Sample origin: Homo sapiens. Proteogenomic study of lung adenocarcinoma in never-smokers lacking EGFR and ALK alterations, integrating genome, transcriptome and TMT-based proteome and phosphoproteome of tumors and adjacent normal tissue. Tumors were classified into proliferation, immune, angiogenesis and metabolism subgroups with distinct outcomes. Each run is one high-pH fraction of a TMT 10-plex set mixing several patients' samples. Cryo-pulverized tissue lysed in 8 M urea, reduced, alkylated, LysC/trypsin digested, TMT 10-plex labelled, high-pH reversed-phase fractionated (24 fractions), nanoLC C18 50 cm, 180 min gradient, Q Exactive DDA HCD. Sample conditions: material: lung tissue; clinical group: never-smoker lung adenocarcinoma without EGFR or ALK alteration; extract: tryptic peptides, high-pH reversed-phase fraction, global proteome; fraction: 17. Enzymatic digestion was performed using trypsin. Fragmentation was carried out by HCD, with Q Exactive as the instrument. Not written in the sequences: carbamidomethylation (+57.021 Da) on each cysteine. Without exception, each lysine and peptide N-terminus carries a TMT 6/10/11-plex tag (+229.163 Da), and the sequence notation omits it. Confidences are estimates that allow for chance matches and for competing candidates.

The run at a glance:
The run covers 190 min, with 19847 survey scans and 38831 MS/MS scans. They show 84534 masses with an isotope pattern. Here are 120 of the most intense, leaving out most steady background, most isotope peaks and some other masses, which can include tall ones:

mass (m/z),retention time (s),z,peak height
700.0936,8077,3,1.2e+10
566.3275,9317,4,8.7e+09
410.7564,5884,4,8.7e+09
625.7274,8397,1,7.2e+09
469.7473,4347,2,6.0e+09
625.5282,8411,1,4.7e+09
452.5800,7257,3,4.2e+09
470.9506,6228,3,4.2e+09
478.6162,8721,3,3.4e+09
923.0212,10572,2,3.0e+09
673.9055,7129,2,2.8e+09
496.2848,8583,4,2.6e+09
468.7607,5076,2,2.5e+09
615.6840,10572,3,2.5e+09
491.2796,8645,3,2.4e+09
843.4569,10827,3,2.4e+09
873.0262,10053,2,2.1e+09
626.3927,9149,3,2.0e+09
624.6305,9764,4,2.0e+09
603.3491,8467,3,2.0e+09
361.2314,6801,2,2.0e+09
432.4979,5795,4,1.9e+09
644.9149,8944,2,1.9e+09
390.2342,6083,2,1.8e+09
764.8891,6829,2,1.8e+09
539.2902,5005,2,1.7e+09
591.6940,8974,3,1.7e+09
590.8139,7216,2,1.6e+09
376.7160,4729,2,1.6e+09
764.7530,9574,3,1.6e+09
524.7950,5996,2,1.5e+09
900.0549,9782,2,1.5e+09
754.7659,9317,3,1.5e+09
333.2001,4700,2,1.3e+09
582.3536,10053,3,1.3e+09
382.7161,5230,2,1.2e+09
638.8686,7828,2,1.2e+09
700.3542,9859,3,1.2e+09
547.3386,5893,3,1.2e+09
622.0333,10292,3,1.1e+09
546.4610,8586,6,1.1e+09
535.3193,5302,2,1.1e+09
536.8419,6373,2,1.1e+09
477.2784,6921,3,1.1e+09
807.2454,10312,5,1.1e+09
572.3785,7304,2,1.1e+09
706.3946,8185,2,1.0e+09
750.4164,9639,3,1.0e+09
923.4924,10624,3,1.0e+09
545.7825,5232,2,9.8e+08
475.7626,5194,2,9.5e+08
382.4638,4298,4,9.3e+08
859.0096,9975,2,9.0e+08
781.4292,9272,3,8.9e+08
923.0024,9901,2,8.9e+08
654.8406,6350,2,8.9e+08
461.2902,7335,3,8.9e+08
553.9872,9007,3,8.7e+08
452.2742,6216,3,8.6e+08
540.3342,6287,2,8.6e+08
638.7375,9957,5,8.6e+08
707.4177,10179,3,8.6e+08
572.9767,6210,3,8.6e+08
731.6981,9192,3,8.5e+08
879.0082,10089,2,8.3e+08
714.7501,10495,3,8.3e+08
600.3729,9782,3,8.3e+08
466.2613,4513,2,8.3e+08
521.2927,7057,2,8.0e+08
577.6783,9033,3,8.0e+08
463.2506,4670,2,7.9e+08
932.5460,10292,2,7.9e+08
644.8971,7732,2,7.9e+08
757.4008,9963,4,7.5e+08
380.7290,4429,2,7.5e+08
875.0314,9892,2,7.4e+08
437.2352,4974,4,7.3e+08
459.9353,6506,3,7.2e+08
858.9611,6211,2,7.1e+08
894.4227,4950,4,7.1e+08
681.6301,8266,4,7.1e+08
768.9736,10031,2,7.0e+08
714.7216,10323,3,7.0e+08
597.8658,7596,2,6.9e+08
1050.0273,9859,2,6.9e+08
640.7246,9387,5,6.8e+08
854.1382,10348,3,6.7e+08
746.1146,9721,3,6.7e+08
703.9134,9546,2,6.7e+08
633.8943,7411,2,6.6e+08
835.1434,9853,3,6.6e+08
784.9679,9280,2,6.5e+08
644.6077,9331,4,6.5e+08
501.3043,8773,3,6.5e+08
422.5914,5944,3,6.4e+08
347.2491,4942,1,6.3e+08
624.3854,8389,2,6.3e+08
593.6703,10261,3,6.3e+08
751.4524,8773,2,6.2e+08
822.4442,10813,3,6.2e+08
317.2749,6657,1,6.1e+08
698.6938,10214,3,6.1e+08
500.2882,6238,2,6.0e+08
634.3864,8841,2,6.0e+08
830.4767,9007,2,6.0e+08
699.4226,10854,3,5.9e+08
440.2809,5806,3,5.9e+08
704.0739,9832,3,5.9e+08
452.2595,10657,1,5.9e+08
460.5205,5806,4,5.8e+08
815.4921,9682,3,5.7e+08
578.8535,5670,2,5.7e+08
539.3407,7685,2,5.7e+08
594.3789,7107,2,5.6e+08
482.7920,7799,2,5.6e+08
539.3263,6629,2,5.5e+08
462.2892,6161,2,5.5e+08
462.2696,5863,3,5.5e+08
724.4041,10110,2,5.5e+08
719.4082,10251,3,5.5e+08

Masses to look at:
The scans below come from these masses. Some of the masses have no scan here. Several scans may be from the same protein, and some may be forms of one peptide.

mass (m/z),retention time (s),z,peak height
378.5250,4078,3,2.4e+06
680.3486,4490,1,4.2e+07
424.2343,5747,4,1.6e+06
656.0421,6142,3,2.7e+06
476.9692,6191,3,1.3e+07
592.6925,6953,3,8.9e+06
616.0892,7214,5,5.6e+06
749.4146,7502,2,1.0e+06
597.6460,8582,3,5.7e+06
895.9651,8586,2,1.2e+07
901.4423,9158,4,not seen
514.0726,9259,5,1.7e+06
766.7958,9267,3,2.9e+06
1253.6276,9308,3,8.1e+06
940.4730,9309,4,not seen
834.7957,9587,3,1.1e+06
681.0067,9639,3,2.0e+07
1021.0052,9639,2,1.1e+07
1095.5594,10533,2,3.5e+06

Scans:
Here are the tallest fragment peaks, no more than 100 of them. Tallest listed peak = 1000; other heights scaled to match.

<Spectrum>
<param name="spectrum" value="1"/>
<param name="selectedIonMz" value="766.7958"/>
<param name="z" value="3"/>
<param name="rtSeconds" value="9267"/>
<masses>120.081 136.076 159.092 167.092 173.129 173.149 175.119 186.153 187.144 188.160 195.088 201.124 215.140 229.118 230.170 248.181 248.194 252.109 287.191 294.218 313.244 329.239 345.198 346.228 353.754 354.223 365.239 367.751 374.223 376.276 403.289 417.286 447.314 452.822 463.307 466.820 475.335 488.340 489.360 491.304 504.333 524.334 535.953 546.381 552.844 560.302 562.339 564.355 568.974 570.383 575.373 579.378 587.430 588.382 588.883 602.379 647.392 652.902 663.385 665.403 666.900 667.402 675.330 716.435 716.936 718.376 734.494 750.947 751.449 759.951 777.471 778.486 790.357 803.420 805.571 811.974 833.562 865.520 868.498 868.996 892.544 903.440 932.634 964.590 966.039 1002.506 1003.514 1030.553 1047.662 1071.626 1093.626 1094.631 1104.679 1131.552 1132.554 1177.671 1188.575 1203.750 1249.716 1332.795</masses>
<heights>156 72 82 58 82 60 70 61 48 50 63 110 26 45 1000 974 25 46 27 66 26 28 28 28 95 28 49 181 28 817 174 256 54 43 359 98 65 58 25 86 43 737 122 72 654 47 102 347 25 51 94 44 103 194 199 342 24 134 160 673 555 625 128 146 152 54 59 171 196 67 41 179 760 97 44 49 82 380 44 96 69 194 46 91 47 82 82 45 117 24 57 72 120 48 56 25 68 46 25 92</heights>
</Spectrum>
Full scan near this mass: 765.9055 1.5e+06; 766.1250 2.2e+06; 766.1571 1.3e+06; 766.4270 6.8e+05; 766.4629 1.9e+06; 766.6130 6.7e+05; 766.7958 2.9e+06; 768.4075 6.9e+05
Suggested sequence: KFVVDGVEVSITTSK selected as M+2
Estimated probability: 99%
Protein: Serine/threonine-protein kinase 10 (STK10, O94804)
Fragment ions: 376.276 = y1 | 463.307 = y2 | 564.355 = y3 | 665.403 = y4 | 778.486 = y5 | 865.520 = y6 | 964.590 = y7 | 1093.626 = y8 | 1249.716 = y10 | 587.430 = b1 | 294.218 = b1^2 | 734.494 = b2 | 367.751 = b2^2 | 833.562 = b3 | 417.286 = b3^2 | 932.634 = b4 | 466.820 = b4^2 | 1047.662 = b5 | 524.334 = b5^2 | 1104.679 = b6 | 552.844 = b6^2 | 1203.750 = b7 | 602.379 = b7^2 | 1332.795 = b8 | 666.900 = b8^2 | 716.435 = b9^2 | 759.951 = b10^2 | 647.392 = y4-18 | 750.947 = b10-18^2 | 805.571 = a3 | 173.129 = int SI-28 | 187.144 = int IT-28 | 201.124 = int SI | 215.140 = int IT | 229.118 = int VE | 120.081 = imm. F | 230.170 = cleaved tag | 667.402 = b8^2+i | 716.936 = b9^2+i | 751.449 = b10-18^2+i | 1094.631 = y8+i

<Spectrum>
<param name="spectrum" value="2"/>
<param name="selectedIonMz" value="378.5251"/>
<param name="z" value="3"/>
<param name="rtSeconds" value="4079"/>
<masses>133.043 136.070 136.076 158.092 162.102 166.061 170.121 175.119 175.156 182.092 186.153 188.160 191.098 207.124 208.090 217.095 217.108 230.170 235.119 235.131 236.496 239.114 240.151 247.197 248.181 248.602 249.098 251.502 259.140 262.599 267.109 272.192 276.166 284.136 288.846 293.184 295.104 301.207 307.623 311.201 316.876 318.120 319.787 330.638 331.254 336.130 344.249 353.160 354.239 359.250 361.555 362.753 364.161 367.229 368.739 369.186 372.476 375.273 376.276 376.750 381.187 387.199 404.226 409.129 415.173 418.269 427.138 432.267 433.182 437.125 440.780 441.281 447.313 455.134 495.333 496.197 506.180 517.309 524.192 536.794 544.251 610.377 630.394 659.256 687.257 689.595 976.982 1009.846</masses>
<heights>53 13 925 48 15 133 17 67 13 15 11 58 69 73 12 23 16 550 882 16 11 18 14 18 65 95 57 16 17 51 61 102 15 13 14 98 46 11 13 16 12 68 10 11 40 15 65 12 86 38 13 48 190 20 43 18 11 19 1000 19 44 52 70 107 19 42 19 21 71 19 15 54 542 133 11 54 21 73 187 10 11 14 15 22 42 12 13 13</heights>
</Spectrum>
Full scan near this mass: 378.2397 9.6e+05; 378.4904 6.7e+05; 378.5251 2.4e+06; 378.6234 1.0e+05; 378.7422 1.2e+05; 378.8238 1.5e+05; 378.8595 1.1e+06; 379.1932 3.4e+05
Suggested sequence: unknown

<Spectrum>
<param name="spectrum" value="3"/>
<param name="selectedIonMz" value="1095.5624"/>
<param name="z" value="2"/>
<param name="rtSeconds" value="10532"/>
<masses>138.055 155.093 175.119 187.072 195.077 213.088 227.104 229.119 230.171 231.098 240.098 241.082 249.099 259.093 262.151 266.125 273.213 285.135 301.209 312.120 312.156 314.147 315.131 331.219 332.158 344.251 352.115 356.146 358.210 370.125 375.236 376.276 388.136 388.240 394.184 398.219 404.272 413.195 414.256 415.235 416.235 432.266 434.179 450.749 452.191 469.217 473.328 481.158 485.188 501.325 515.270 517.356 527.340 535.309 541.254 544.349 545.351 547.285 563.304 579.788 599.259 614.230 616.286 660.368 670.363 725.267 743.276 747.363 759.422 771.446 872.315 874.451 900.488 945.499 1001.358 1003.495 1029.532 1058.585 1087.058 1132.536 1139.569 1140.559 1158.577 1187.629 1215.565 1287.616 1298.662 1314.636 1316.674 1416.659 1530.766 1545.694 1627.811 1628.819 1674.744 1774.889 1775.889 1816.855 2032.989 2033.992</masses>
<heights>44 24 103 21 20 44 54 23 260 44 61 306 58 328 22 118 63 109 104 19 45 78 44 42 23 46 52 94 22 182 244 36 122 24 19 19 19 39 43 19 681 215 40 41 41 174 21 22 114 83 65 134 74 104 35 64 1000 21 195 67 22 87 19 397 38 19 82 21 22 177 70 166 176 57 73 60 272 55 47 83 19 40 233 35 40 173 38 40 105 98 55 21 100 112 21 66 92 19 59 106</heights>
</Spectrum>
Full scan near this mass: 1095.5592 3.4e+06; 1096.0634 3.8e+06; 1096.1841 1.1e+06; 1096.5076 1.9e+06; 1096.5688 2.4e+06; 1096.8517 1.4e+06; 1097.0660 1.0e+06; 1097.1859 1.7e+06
Suggested sequence: ADFPVDEELGLDLGDLSR
Estimated probability: 99%
Protein: Protein disulfide-isomerase A2 (PDIA2, Q13087)
Fragment ions: 175.119 = y1 | 262.151 = y2 | 375.236 = y3 | 547.285 = y5 | 945.499 = y9 | 1058.585 = y10 | 1187.629 = y11 | 1316.674 = y12 | 1627.811 = y15 | 1774.889 = y16 | 301.209 = b1 | 416.235 = b2 | 563.304 = b3 | 759.422 = b5 | 874.451 = b6 | 1003.495 = b7 | 1132.536 = b8 | 1530.766 = b12 | 358.210 = y3-17 | 1298.662 = y12-18 | 273.213 = a1 | 388.240 = a2 | 535.309 = a3 | 1087.058 = precursor-17^2 | 312.156 = int PVD | 230.171 = cleaved tag | 1628.819 = y15+i | 1775.889 = y16+i

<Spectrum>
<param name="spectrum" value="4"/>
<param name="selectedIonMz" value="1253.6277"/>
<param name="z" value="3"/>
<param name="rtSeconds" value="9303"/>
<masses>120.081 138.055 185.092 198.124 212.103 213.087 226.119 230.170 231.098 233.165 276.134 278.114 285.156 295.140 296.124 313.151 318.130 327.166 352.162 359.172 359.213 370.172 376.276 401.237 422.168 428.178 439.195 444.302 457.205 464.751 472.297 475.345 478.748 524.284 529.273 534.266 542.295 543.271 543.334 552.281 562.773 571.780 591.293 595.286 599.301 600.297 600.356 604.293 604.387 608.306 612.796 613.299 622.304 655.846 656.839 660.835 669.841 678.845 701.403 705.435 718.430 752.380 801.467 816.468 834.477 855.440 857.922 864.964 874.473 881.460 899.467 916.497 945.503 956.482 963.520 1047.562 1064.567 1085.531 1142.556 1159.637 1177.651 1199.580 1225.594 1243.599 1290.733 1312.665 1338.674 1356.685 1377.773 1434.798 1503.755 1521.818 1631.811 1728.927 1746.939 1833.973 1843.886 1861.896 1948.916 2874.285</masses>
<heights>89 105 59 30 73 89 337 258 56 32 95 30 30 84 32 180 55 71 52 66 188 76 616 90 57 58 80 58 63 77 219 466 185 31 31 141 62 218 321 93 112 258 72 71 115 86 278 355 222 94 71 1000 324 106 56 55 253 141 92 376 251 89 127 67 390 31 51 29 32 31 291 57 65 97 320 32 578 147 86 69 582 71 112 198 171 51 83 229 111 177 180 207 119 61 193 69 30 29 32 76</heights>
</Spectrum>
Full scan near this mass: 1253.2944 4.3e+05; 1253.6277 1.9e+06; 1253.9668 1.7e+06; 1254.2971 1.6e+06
Suggested sequence: ELAGTM(+15.99)DGEGTLFQTESPQSGSILTEETEVK
Estimated probability: 99%
Protein: Pre-B-cell leukemia transcription factor-interacting protein 1 (PBXIP1, Q96AQ6)
Fragment ions: 376.276 = y1 | 475.345 = y2 | 604.387 = y3 | 705.435 = y4 | 834.477 = y5 | 963.520 = y6 | 1064.567 = y7 | 1177.651 = y8 | 1290.733 = y9 | 1377.773 = y10 | 1434.798 = y11 | 1521.818 = y12 | 1746.939 = y14 | 1833.973 = y15 | 359.213 = b1 | 472.297 = b2 | 543.334 = b3 | 600.356 = b4 | 701.403 = b5 | 816.468 = y5-18 | 945.503 = y6-18 | 1159.637 = y8-18 | 1728.927 = y14-18 | 864.964 = y14-18^2 | 899.467 = b7-64 | 1085.531 = b9-64 | 1142.556 = b10-64 | 1243.599 = b11-64 | 1356.685 = b12-64 | 1503.755 = b13-64 | 1631.811 = b14-64 | 1861.896 = b16-64 | 444.302 = a2 | 185.092 = int SP | 198.124 = int PQ-28 | 213.087 = int TE-18 | 226.119 = int PQ | 231.098 = int TE | 276.134 = int FQ | 295.140 = int SPQ-18 | 313.151 = int SPQ | 318.130 = int TES | 370.172 = int PQSG | 457.205 = int PQSGS | 120.081 = imm. F | 230.170 = cleaved tag

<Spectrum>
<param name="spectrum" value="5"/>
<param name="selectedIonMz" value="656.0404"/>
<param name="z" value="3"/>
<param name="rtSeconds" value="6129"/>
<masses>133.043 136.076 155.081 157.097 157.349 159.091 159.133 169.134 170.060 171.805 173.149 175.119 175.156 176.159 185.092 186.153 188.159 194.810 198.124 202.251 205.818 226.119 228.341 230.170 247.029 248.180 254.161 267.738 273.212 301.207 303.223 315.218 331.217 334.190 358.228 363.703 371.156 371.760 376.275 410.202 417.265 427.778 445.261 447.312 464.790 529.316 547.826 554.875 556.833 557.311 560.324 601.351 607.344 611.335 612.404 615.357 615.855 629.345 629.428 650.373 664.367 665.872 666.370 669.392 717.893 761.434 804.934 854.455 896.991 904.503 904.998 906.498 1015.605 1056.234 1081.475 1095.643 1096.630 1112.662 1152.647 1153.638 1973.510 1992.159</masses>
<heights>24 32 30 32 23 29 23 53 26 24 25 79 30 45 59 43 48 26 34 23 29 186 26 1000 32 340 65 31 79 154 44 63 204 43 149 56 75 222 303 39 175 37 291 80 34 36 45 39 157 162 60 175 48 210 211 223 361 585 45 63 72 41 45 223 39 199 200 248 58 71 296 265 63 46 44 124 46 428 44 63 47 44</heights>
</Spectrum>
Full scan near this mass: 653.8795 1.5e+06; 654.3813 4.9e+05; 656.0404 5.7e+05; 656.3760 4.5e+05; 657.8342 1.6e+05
Suggested sequence: AGSPSPQPSGELPRK
Estimated probability: 99%
Protein: Rho GTPase-activating protein 45 (ARHGAP45, Q92619)
Fragment ions: 376.275 = y1 | 629.428 = y3 | 315.218 = y3^2 | 371.760 = y4^2 | 464.790 = y6^2 | 1015.605 = y7 | 1112.662 = y8 | 556.833 = y8^2 | 669.392 = y10^2 | 761.434 = y12^2 | 301.207 = b1 | 358.228 = b2 | 445.261 = b3 | 629.345 = b5 | 854.455 = b7 | 612.404 = y3-17 | 1095.643 = y8-17 | 547.826 = y8-18^2 | 611.335 = b5-18 | 273.212 = a1 | 417.265 = a3 | 601.351 = a5 | 650.373 = precursor-17^3 | 157.097 = int SP-28 | 185.092 = int SP | 198.124 = int PQ-28 | 226.119 = int PQ | 254.161 = int PR | 371.156 = int PSGE | 410.202 = int PSPQ | 230.170 = cleaved tag

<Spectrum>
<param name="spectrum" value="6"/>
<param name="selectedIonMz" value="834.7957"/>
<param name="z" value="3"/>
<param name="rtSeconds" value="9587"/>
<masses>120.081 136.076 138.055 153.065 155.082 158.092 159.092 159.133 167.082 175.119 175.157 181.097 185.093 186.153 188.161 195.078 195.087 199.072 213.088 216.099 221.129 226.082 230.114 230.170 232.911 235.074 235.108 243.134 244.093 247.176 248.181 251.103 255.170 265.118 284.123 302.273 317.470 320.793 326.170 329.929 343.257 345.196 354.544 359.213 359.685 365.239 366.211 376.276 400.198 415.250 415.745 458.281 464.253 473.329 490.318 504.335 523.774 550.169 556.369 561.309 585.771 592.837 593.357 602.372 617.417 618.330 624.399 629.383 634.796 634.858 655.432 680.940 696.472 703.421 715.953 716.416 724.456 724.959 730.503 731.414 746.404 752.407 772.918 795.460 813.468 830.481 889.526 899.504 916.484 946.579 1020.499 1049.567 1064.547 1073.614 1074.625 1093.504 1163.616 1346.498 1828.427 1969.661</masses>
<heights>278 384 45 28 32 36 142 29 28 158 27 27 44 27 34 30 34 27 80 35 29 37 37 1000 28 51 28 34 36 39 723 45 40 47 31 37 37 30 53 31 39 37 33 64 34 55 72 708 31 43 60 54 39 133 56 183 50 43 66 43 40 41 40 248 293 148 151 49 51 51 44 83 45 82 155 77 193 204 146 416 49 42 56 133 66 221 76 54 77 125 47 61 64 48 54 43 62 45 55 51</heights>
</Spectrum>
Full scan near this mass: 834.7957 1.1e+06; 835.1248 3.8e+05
Suggested sequence: ETTGIVSM(+15.99)VYTQSEILQK selected as M+1
Estimated probability: 99%
Protein: Vacuolar protein sorting-associated protein 45 (VPS45, Q9NRW7)
Fragment ions: 376.276 = y1 | 504.335 = y2 | 617.417 = y3 | 730.503 = y4 | 946.579 = y6 | 1074.625 = y7 | 359.213 = b1 | 561.309 = b3 | 618.330 = b4 | 731.414 = b5 | 830.481 = b6 | 1064.547 = b8 | 1163.616 = b9 | 899.504 = b7-18 | 703.421 = a5 | 136.076 = imm. Y | 230.170 = cleaved tag

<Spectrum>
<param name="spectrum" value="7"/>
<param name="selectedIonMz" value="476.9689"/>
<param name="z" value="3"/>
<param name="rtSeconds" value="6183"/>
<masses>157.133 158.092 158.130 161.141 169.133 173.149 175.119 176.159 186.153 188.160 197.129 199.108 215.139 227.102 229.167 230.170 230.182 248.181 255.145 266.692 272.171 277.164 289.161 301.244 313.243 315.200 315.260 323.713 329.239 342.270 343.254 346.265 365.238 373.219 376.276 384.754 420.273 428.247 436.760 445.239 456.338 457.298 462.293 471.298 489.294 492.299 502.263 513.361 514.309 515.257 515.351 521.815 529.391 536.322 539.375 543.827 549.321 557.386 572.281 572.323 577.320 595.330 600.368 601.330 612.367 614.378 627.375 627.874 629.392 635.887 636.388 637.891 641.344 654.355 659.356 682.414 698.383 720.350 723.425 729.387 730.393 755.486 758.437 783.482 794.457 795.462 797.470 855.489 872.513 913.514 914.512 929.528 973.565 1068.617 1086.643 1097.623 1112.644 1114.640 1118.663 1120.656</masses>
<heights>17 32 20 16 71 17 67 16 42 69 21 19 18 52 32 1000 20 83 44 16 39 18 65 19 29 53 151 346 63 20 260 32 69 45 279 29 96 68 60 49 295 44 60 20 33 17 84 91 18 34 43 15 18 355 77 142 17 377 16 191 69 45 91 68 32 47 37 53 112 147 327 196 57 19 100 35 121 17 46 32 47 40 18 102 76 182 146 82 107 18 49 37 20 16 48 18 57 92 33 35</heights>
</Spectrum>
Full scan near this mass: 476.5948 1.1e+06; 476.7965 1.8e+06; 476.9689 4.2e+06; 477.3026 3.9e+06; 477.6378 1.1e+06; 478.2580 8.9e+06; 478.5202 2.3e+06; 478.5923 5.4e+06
Suggested sequence: ILTPENRK
Estimated probability: 99%
Protein: Thymidine kinase 2, mitochondrial (TK2, O00142)
Fragment ions: 376.276 = y1 | 266.692 = y2^2 | 323.713 = y3^2 | 872.513 = y5 | 436.760 = y5^2 | 973.565 = y6 | 1086.643 = y7 | 543.827 = y7^2 | 343.254 = b1 | 456.338 = b2 | 557.386 = b3 | 783.482 = b5 | 515.351 = y2-17 | 629.392 = y3-17 | 315.200 = y3-17^2 | 758.437 = y4-17 | 855.489 = y5-17 | 428.247 = y5-17^2 | 539.375 = b3-18 | 315.260 = a1 | 529.391 = a3 | 755.486 = a5 | 471.298 = precursor-17^3 | 230.170 = cleaved tag

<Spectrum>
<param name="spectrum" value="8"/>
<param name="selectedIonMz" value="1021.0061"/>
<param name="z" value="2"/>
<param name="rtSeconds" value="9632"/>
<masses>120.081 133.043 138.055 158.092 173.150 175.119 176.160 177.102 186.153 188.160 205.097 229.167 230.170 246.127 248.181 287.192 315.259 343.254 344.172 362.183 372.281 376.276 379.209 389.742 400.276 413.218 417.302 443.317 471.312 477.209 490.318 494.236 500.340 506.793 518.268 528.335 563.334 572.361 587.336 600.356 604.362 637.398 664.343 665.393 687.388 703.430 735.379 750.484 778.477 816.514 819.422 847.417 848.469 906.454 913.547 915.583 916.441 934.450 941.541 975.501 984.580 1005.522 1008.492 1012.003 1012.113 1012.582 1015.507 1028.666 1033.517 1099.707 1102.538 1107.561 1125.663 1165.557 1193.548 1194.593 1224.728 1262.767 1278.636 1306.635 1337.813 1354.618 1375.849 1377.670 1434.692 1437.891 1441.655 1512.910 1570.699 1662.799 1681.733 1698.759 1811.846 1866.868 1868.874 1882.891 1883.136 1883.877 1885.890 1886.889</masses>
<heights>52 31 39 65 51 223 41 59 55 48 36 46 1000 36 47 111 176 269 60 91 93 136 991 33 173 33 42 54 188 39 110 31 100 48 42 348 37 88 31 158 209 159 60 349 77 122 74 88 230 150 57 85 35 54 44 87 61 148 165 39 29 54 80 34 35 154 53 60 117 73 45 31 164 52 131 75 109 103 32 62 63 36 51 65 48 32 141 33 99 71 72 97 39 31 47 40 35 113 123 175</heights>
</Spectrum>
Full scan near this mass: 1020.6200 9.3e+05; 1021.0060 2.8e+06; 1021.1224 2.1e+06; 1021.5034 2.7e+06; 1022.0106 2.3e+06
Suggested sequence: LQESCSVCLAGLDGFR
Estimated probability: 99%
Protein: EMILIN-1 (EMILIN1, Q9Y6C2)
Fragment ions: 175.119 = y1 | 379.209 = y3 | 494.236 = y4 | 664.343 = y6 | 735.379 = y7 | 848.469 = y8 | 1008.492 = y9 | 1107.561 = y10 | 1194.593 = y11 | 1354.618 = y12 | 1441.655 = y13 | 1570.699 = y14 | 1698.759 = y15 | 343.254 = b1 | 471.312 = b2 | 600.356 = b3 | 687.388 = b4 | 847.417 = b5 | 934.450 = b6 | 1033.517 = b7 | 1193.548 = b8 | 1306.635 = b9 | 1377.670 = b10 | 1434.692 = b11 | 1662.799 = b13 | 158.092 = y1-17 | 362.183 = y3-17 | 477.209 = y4-17 | 1681.733 = y15-17 | 916.441 = b6-18 | 1015.507 = b7-18 | 315.259 = a1 | 443.317 = a2 | 572.361 = a3 | 819.422 = a5 | 906.454 = a6 | 1005.522 = a7 | 1165.557 = a8 | 1278.636 = a9 | 1012.003 = precursor-18^2 | 177.102 = int GF-28 | 205.097 = int GF | 120.081 = imm. F | 133.043 = imm. C(cam) | 230.170 = cleaved tag

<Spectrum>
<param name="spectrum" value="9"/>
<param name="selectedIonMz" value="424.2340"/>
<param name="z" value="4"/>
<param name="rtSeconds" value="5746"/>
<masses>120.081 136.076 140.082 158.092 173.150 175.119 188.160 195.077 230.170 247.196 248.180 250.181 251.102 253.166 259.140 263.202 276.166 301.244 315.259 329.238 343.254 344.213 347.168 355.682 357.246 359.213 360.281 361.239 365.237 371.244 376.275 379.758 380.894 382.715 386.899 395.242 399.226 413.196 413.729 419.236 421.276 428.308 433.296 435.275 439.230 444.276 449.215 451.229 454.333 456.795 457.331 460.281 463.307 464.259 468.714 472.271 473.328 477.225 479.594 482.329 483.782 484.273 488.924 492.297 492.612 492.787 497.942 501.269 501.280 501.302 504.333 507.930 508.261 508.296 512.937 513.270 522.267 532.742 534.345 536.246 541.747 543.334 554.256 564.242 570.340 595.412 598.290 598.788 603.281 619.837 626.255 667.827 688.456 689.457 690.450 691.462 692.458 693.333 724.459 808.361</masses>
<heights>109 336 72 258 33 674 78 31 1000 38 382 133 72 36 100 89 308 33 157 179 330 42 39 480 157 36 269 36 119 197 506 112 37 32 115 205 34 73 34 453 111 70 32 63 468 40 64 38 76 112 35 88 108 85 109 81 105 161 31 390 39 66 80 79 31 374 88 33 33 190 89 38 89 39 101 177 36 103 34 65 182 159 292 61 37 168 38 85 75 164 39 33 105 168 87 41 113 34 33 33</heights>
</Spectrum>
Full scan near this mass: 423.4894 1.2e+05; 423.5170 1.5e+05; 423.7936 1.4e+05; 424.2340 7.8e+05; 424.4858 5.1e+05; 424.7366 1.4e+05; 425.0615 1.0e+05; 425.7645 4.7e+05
Suggested sequence: IRLEQDRDYTR
Estimated probability: 99%
Protein: Serine/threonine-protein kinase 10 (STK10, O94804)
Fragment ions: 175.119 = y1 | 276.166 = y2 | 439.230 = y3 | 554.256 = y4 | 355.682 = y5^2 | 413.196 = y6^2 | 477.225 = y7^2 | 541.747 = y8^2 | 598.290 = y9^2 | 451.229 = y10^3 | 343.254 = b1 | 250.181 = b2^2 | 371.244 = b4^2 | 435.275 = b5^2 | 492.787 = b6^2 | 380.894 = b7^3 | 419.236 = b8^3 | 158.092 = y1-17 | 259.140 = y2-17 | 536.246 = y4-18 | 693.333 = y5-17 | 347.168 = y5-17^2 | 808.361 = y6-17 | 468.714 = y7-17^2 | 532.742 = y8-18^2 | 667.827 = y10-17^2 | 482.329 = b2-17 | 595.412 = b3-17 | 724.459 = b4-17 | 483.782 = b6-18^2 | 484.273 = b6-17^2 | 619.837 = b8-17^2 | 315.259 = a1 | 136.076 = imm. Y | 230.170 = cleaved tag

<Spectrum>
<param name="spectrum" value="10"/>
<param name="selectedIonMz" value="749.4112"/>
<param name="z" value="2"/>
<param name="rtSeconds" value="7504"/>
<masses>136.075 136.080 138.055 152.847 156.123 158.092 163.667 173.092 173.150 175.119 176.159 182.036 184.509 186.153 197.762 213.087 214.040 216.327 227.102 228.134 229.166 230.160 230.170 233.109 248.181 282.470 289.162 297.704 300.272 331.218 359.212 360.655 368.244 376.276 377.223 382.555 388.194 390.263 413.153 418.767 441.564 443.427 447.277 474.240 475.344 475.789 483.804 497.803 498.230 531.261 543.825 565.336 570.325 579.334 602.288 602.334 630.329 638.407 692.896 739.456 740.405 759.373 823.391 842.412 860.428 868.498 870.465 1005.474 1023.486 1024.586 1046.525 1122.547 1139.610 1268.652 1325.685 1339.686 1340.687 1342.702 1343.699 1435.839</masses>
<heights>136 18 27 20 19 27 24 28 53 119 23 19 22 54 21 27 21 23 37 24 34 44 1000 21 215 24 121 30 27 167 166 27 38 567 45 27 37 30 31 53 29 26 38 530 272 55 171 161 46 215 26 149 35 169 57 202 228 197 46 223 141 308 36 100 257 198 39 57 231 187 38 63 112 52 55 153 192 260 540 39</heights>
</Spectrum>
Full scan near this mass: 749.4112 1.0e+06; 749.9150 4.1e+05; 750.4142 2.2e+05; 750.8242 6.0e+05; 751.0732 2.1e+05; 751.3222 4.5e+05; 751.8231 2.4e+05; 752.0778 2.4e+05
Suggested sequence: EDGVETYVK
Estimated probability: 99%
Protein: EMILIN-1 (EMILIN1, Q9Y6C2)
Fragment ions: 376.276 = y1 | 475.344 = y2 | 638.407 = y3 | 739.456 = y4 | 868.498 = y5 | 1024.586 = y7 | 1139.610 = y8 | 359.212 = b1 | 474.240 = b2 | 531.261 = b3 | 630.329 = b4 | 759.373 = b5 | 860.428 = b6 | 1023.486 = b7 | 1122.547 = b8 | 842.412 = b6-18 | 1005.474 = b7-18 | 331.218 = a1 | 602.334 = a4 | 740.405 = precursor-18^2 | 136.075 = imm. Y | 230.170 = cleaved tag

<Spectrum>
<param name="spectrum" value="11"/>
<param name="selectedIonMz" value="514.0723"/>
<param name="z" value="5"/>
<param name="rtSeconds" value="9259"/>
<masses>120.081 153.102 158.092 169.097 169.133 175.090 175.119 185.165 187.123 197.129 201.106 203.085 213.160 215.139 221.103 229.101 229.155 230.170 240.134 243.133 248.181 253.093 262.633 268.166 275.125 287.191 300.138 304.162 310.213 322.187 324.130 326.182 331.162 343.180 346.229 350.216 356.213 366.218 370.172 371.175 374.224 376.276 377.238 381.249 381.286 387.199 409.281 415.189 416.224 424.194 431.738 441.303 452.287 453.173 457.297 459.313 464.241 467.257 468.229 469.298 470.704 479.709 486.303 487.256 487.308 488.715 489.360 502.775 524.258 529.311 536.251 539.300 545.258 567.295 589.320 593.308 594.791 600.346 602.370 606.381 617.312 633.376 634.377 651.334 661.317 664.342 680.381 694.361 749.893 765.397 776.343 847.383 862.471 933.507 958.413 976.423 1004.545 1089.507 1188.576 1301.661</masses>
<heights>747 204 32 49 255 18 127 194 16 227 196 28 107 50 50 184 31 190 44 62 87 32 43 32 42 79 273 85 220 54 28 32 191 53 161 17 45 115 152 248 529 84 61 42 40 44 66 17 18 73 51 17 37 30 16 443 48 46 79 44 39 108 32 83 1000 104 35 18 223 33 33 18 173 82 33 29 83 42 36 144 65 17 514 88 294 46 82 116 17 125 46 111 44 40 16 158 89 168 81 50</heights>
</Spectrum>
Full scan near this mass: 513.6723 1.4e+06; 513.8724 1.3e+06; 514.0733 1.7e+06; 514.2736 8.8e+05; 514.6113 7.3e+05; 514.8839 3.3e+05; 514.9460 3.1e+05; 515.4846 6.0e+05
Suggested sequence: GSLFPMAAPVLVIEADHHM(+15.99)ER selected as M+1
Estimated probability: 80%
Lower-ranked matches: GSLFPMAAP(+15.99)VLVIEADHHMER selected as M+1 - 5%
Protein: Thymidine kinase 2, mitochondrial (TK2, O00142)
Fragment ions (first sequence): 175.119 = y1 | 304.162 = y2 | 287.191 = b1 | 374.224 = b2 | 487.308 = b3 | 634.377 = b4 | 862.471 = b6 | 933.507 = b7 | 1004.545 = b8 | 158.092 = y1-17 | 387.199 = y3-64 | 524.258 = y4-64 | 661.317 = y5-64 | 776.343 = y6-64 | 847.383 = y7-64 | 976.423 = y8-64 | 1089.507 = y9-64 | 1188.576 = y10-64 | 1301.661 = y11-64 | 356.213 = b2-18 | 469.298 = b3-18 | 346.229 = a2 | 459.313 = a3 | 606.381 = a4 | 240.134 = int AAP | 268.166 = int APV | 300.138 = int PMA | 310.213 = int PVL | 324.130 = int ADH | 371.175 = int PMAA | 381.249 = int APVL | 409.281 = int PVLV | 453.173 = int EADH | 468.229 = int PMAAP | 567.295 = int PMAAPV | 120.081 = imm. F | 230.170 = cleaved tag

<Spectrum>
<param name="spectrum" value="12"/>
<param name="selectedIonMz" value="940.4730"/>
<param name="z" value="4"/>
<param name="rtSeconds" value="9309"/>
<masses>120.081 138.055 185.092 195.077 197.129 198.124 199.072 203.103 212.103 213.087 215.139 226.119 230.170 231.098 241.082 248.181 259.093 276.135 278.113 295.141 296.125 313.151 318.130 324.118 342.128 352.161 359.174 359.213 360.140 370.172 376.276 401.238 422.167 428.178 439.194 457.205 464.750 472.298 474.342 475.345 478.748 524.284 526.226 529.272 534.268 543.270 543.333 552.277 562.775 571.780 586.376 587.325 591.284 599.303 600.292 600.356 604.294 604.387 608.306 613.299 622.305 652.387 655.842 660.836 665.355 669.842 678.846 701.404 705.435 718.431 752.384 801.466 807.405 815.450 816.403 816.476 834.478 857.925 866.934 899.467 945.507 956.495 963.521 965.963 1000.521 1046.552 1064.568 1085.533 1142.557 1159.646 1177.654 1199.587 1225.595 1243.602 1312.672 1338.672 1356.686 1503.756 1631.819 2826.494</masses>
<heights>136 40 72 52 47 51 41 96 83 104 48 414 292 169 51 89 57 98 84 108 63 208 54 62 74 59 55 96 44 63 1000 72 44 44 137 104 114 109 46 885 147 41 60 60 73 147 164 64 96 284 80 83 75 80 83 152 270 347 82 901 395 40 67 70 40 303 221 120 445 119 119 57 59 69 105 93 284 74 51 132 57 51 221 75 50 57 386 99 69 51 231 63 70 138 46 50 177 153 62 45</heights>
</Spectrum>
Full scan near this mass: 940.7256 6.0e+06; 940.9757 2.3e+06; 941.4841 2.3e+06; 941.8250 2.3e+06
Same neutral mass as scan 4, in a different charge state and at about the same time. Recurring here: that scan's y1, y2, y3, y4, y5, y6, y7 and y8.
Suggested sequence: ELAGTM(+15.99)DGEGTLFQTESPQSGSILTEETEVK
Estimated probability: 90%
Protein: Pre-B-cell leukemia transcription factor-interacting protein 1 (PBXIP1, Q96AQ6)
Fragment ions: 376.276 = y1 | 475.345 = y2 | 604.387 = y3 | 705.435 = y4 | 834.478 = y5 | 963.521 = y6 | 1064.568 = y7 | 1177.654 = y8 | 359.213 = b1 | 472.298 = b2 | 543.333 = b3 | 600.356 = b4 | 701.404 = b5 | 586.376 = y3-18 | 945.507 = y6-18 | 1046.552 = y7-18 | 1159.646 = y8-18 | 899.467 = b7-64 | 956.495 = b8-64 | 1085.533 = b9-64 | 1142.557 = b10-64 | 1243.602 = b11-64 | 1356.686 = b12-64 | 1503.756 = b13-64 | 1631.819 = b14-64 | 295.141 = int SPQ-18 | 313.151 = int SPQ | 318.130 = int TES | 342.128 = int TEE-18 | 360.140 = int TEE | 370.172 = int PQSG | 457.205 = int PQSGS | 120.081 = imm. F | 230.170 = cleaved tag

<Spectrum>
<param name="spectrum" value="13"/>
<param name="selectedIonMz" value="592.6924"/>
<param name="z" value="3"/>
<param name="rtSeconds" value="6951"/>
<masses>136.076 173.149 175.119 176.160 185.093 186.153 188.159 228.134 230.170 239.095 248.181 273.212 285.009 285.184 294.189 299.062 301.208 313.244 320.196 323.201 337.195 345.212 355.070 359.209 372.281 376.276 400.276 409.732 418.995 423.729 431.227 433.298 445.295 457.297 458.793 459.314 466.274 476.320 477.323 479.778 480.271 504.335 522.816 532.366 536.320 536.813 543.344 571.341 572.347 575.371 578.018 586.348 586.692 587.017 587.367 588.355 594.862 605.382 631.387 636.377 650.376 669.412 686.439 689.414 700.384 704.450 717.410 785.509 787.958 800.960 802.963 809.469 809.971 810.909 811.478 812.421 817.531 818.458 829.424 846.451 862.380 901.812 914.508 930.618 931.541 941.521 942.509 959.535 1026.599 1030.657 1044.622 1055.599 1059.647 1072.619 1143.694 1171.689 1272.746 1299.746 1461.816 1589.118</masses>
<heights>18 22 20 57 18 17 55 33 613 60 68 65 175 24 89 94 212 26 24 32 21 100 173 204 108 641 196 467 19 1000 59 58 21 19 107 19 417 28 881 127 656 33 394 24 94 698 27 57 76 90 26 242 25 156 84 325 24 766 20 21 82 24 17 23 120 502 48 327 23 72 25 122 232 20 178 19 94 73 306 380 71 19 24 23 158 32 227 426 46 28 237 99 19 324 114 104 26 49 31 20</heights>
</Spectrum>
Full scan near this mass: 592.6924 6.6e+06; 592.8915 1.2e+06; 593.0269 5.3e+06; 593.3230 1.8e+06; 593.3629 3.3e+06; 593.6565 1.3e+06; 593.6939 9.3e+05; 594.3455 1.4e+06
Suggested sequence: TRTEELIVQTK
Estimated probability: 99%
Protein: Neurolysin, mitochondrial (NLN, Q9BYT8)
Fragment ions: 376.276 = y1 | 477.323 = y2 | 605.382 = y3 | 704.450 = y4 | 817.531 = y5 | 930.618 = y6 | 717.410 = b4 | 359.209 = b4^2 | 846.451 = b5 | 423.729 = b5^2 | 959.535 = b6 | 480.271 = b6^2 | 1072.619 = b7 | 536.813 = b7^2 | 1171.689 = b8 | 586.348 = b8^2 | 1299.746 = b9 | 650.376 = b9^2 | 459.314 = y2-18 | 587.367 = y3-18 | 294.189 = y3-18^2 | 686.439 = y4-18 | 457.297 = y6-17^2 | 636.377 = y9-18^2 | 571.341 = b3-17 | 700.384 = b4-17 | 829.424 = b5-17 | 941.521 = b6-18 | 942.509 = b6-17 | 1055.599 = b7-17 | 689.414 = a4 | 818.458 = a5 | 931.541 = a6 | 1044.622 = a7 | 1143.694 = a8 | 586.692 = precursor-18^3 | 587.017 = precursor-17^3 | 228.134 = int VQ | 230.170 = cleaved tag

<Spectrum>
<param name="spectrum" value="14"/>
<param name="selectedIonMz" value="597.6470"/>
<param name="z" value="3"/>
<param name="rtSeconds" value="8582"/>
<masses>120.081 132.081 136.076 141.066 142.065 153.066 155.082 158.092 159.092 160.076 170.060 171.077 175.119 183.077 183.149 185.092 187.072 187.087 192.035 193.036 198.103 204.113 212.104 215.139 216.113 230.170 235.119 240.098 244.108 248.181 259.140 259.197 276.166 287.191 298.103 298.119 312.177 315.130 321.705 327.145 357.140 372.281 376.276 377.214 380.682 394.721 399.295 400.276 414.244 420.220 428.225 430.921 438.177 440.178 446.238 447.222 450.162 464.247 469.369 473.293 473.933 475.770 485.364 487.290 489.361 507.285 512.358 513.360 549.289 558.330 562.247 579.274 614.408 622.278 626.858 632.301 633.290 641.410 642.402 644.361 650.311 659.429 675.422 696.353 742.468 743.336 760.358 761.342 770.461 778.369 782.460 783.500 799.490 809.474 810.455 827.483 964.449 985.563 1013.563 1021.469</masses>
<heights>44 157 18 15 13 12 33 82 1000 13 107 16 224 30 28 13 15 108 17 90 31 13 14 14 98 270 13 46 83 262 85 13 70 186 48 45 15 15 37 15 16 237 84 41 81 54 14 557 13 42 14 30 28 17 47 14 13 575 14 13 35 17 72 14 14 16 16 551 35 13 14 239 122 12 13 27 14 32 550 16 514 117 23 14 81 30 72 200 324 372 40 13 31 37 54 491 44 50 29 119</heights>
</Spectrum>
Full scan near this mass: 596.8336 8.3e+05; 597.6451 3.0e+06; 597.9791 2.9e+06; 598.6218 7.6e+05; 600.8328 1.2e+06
Suggested sequence: GILEQGWQADSTTR
Estimated probability: 99%
Protein: COP9 signalosome complex subunit 8 (COPS8, Q99627)
Fragment ions: 175.119 = y1 | 276.166 = y2 | 377.214 = y3 | 464.247 = y4 | 579.274 = y5 | 650.311 = y6 | 778.369 = y7 | 964.449 = y8 | 1021.469 = y9 | 287.191 = b1 | 400.276 = b2 | 513.360 = b3 | 642.402 = b4 | 770.461 = b5 | 827.483 = b6 | 1013.563 = b7 | 158.092 = y1-17 | 259.140 = y2-17 | 446.238 = y4-18 | 447.222 = y4-17 | 562.247 = y5-17 | 632.301 = y6-18 | 633.290 = y6-17 | 760.358 = y7-18 | 761.342 = y7-17 | 380.682 = y7-18^2 | 809.474 = b6-18 | 810.455 = b6-17 | 259.197 = a1 | 372.281 = a2 | 485.364 = a3 | 614.408 = a4 | 742.468 = a5 | 799.490 = a6 | 985.563 = a7 | 187.072 = int AD | 216.113 = int GW-28 | 244.108 = int GW | 315.130 = int EQG | 159.092 = imm. W | 230.170 = cleaved tag

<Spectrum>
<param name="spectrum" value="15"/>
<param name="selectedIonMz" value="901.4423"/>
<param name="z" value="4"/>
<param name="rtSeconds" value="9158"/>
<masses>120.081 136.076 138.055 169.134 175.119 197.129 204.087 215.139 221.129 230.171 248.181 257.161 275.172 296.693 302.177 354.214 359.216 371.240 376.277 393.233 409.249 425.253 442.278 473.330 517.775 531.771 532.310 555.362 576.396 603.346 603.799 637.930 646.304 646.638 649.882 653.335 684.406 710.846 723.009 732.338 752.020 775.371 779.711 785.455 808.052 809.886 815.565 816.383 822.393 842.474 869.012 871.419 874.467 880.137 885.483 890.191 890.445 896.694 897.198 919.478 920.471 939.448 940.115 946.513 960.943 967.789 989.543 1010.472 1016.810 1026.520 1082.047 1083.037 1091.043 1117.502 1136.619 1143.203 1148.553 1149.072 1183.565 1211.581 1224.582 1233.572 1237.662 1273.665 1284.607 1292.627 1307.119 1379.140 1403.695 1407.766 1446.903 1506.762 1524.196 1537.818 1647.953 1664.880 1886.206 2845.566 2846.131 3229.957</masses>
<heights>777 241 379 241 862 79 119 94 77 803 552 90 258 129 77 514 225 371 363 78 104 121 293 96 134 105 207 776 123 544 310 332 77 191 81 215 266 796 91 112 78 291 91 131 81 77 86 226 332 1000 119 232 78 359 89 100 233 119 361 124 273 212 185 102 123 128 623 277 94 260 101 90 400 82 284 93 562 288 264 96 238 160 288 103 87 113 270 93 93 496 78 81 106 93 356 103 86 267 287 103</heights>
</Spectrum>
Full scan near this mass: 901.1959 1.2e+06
Suggested sequence: YRAPQGCSGVDECARQEGLTFFGTELAPVR selected as M+2
Estimated probability: 90%
Lower-ranked matches: YRAPQGCSGVDECARQ(+0.98)EGLTFFGTELAPVR selected as M+1 - 5%
Protein: Pre-B-cell leukemia transcription factor-interacting protein 1 (PBXIP1, Q96AQ6)
Fragment ions (first sequence): 175.119 = y1 | 371.240 = y3 | 442.278 = y4 | 555.362 = y5 | 684.406 = y6 | 785.455 = y7 | 842.474 = y8 | 989.543 = y9 | 1136.619 = y10 | 1237.662 = y11 | 1407.766 = y13 | 1664.880 = y15 | 946.513 = y17^2 | 1026.520 = y18^2 | 1091.043 = y19^2 | 1148.553 = y20^2 | 393.233 = b1 | 275.172 = b2^2 | 359.216 = b4^2 | 531.771 = b7^2 | 603.799 = b9^2 | 653.335 = b10^2 | 710.846 = b11^2 | 775.371 = b12^2 | 646.304 = b15^3 | 822.393 = b20^3 | 871.419 = b21^3 | 939.448 = b23^3 | 257.161 = y2-17 | 354.214 = y3-17 | 425.253 = y4-17 | 1082.047 = y19-18^2 | 532.310 = b2-17 | 603.346 = b3-17 | 302.177 = b3-17^2 | 885.483 = b6-17 | 1117.502 = b18-17^2 | 1224.582 = b20-17^2 | 896.694 = precursor-17^4 | 169.134 = int PV-28 | 197.129 = int PV | 215.139 = int LT | 120.081 = imm. F | 136.076 = imm. Y | 230.171 = cleaved tag | 646.638 = b15^3+i

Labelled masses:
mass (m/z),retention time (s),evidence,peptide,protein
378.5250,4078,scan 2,unknown,-
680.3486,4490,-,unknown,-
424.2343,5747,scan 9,IRLEQDRDYTR,STK10
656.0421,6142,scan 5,AGSPSPQPSGELPRK,ARHGAP45
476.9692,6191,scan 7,ILTPENRK,TK2
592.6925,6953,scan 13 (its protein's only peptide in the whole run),TRTEELIVQTK,NLN (rests on one peptide)
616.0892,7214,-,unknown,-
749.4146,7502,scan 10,EDGVETYVK,EMILIN1
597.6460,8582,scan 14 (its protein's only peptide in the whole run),GILEQGWQADSTTR,COPS8 (rests on one peptide)
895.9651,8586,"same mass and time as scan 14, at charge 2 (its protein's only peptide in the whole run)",GILEQGWQADSTTR,COPS8 (rests on one peptide)
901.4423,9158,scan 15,YRAPQGCSGVDECARQEGLTFFGTELAPVR selected as M+2,PBXIP1
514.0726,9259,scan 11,GSLFPMAAPVLVIEADHHM(+15.99)ER selected as M+1 (site uncertain),TK2
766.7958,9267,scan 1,KFVVDGVEVSITTSK selected as M+2,STK10
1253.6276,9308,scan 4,ELAGTM(+15.99)DGEGTLFQTESPQSGSILTEETEVK,PBXIP1
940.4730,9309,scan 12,ELAGTM(+15.99)DGEGTLFQTESPQSGSILTEETEVK,PBXIP1
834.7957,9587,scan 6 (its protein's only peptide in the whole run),ETTGIVSM(+15.99)VYTQSEILQK selected as M+1,VPS45 (rests on one peptide)
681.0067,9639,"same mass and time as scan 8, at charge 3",LQESCSVCLAGLDGFR,EMILIN1
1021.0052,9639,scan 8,LQESCSVCLAGLDGFR,EMILIN1
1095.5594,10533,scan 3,ADFPVDEELGLDLGDLSR,PDIA2

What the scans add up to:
- Scans 1 and 9: 2 peptides of Serine/threonine-protein kinase 10 (STK10, O94804). These scans cover residues 532-546 and 642-652 of its 968 residues.
- Scans 4, 12 and 15: 2 peptides of Pre-B-cell leukemia transcription factor-interacting protein 1 (PBXIP1, Q96AQ6). These scans cover residues 51-81 and 582-611 of its 731 residues.
- Scans 7 and 11: 2 peptides of Thymidine kinase 2, mitochondrial (TK2, O00142). These scans cover residues 223-243 and 255-262 of its 265 residues.
- Scans 8 and 10: 2 peptides of EMILIN-1 (EMILIN1, Q9Y6C2). These scans cover residues 73-81 and 298-313 of its 1016 residues.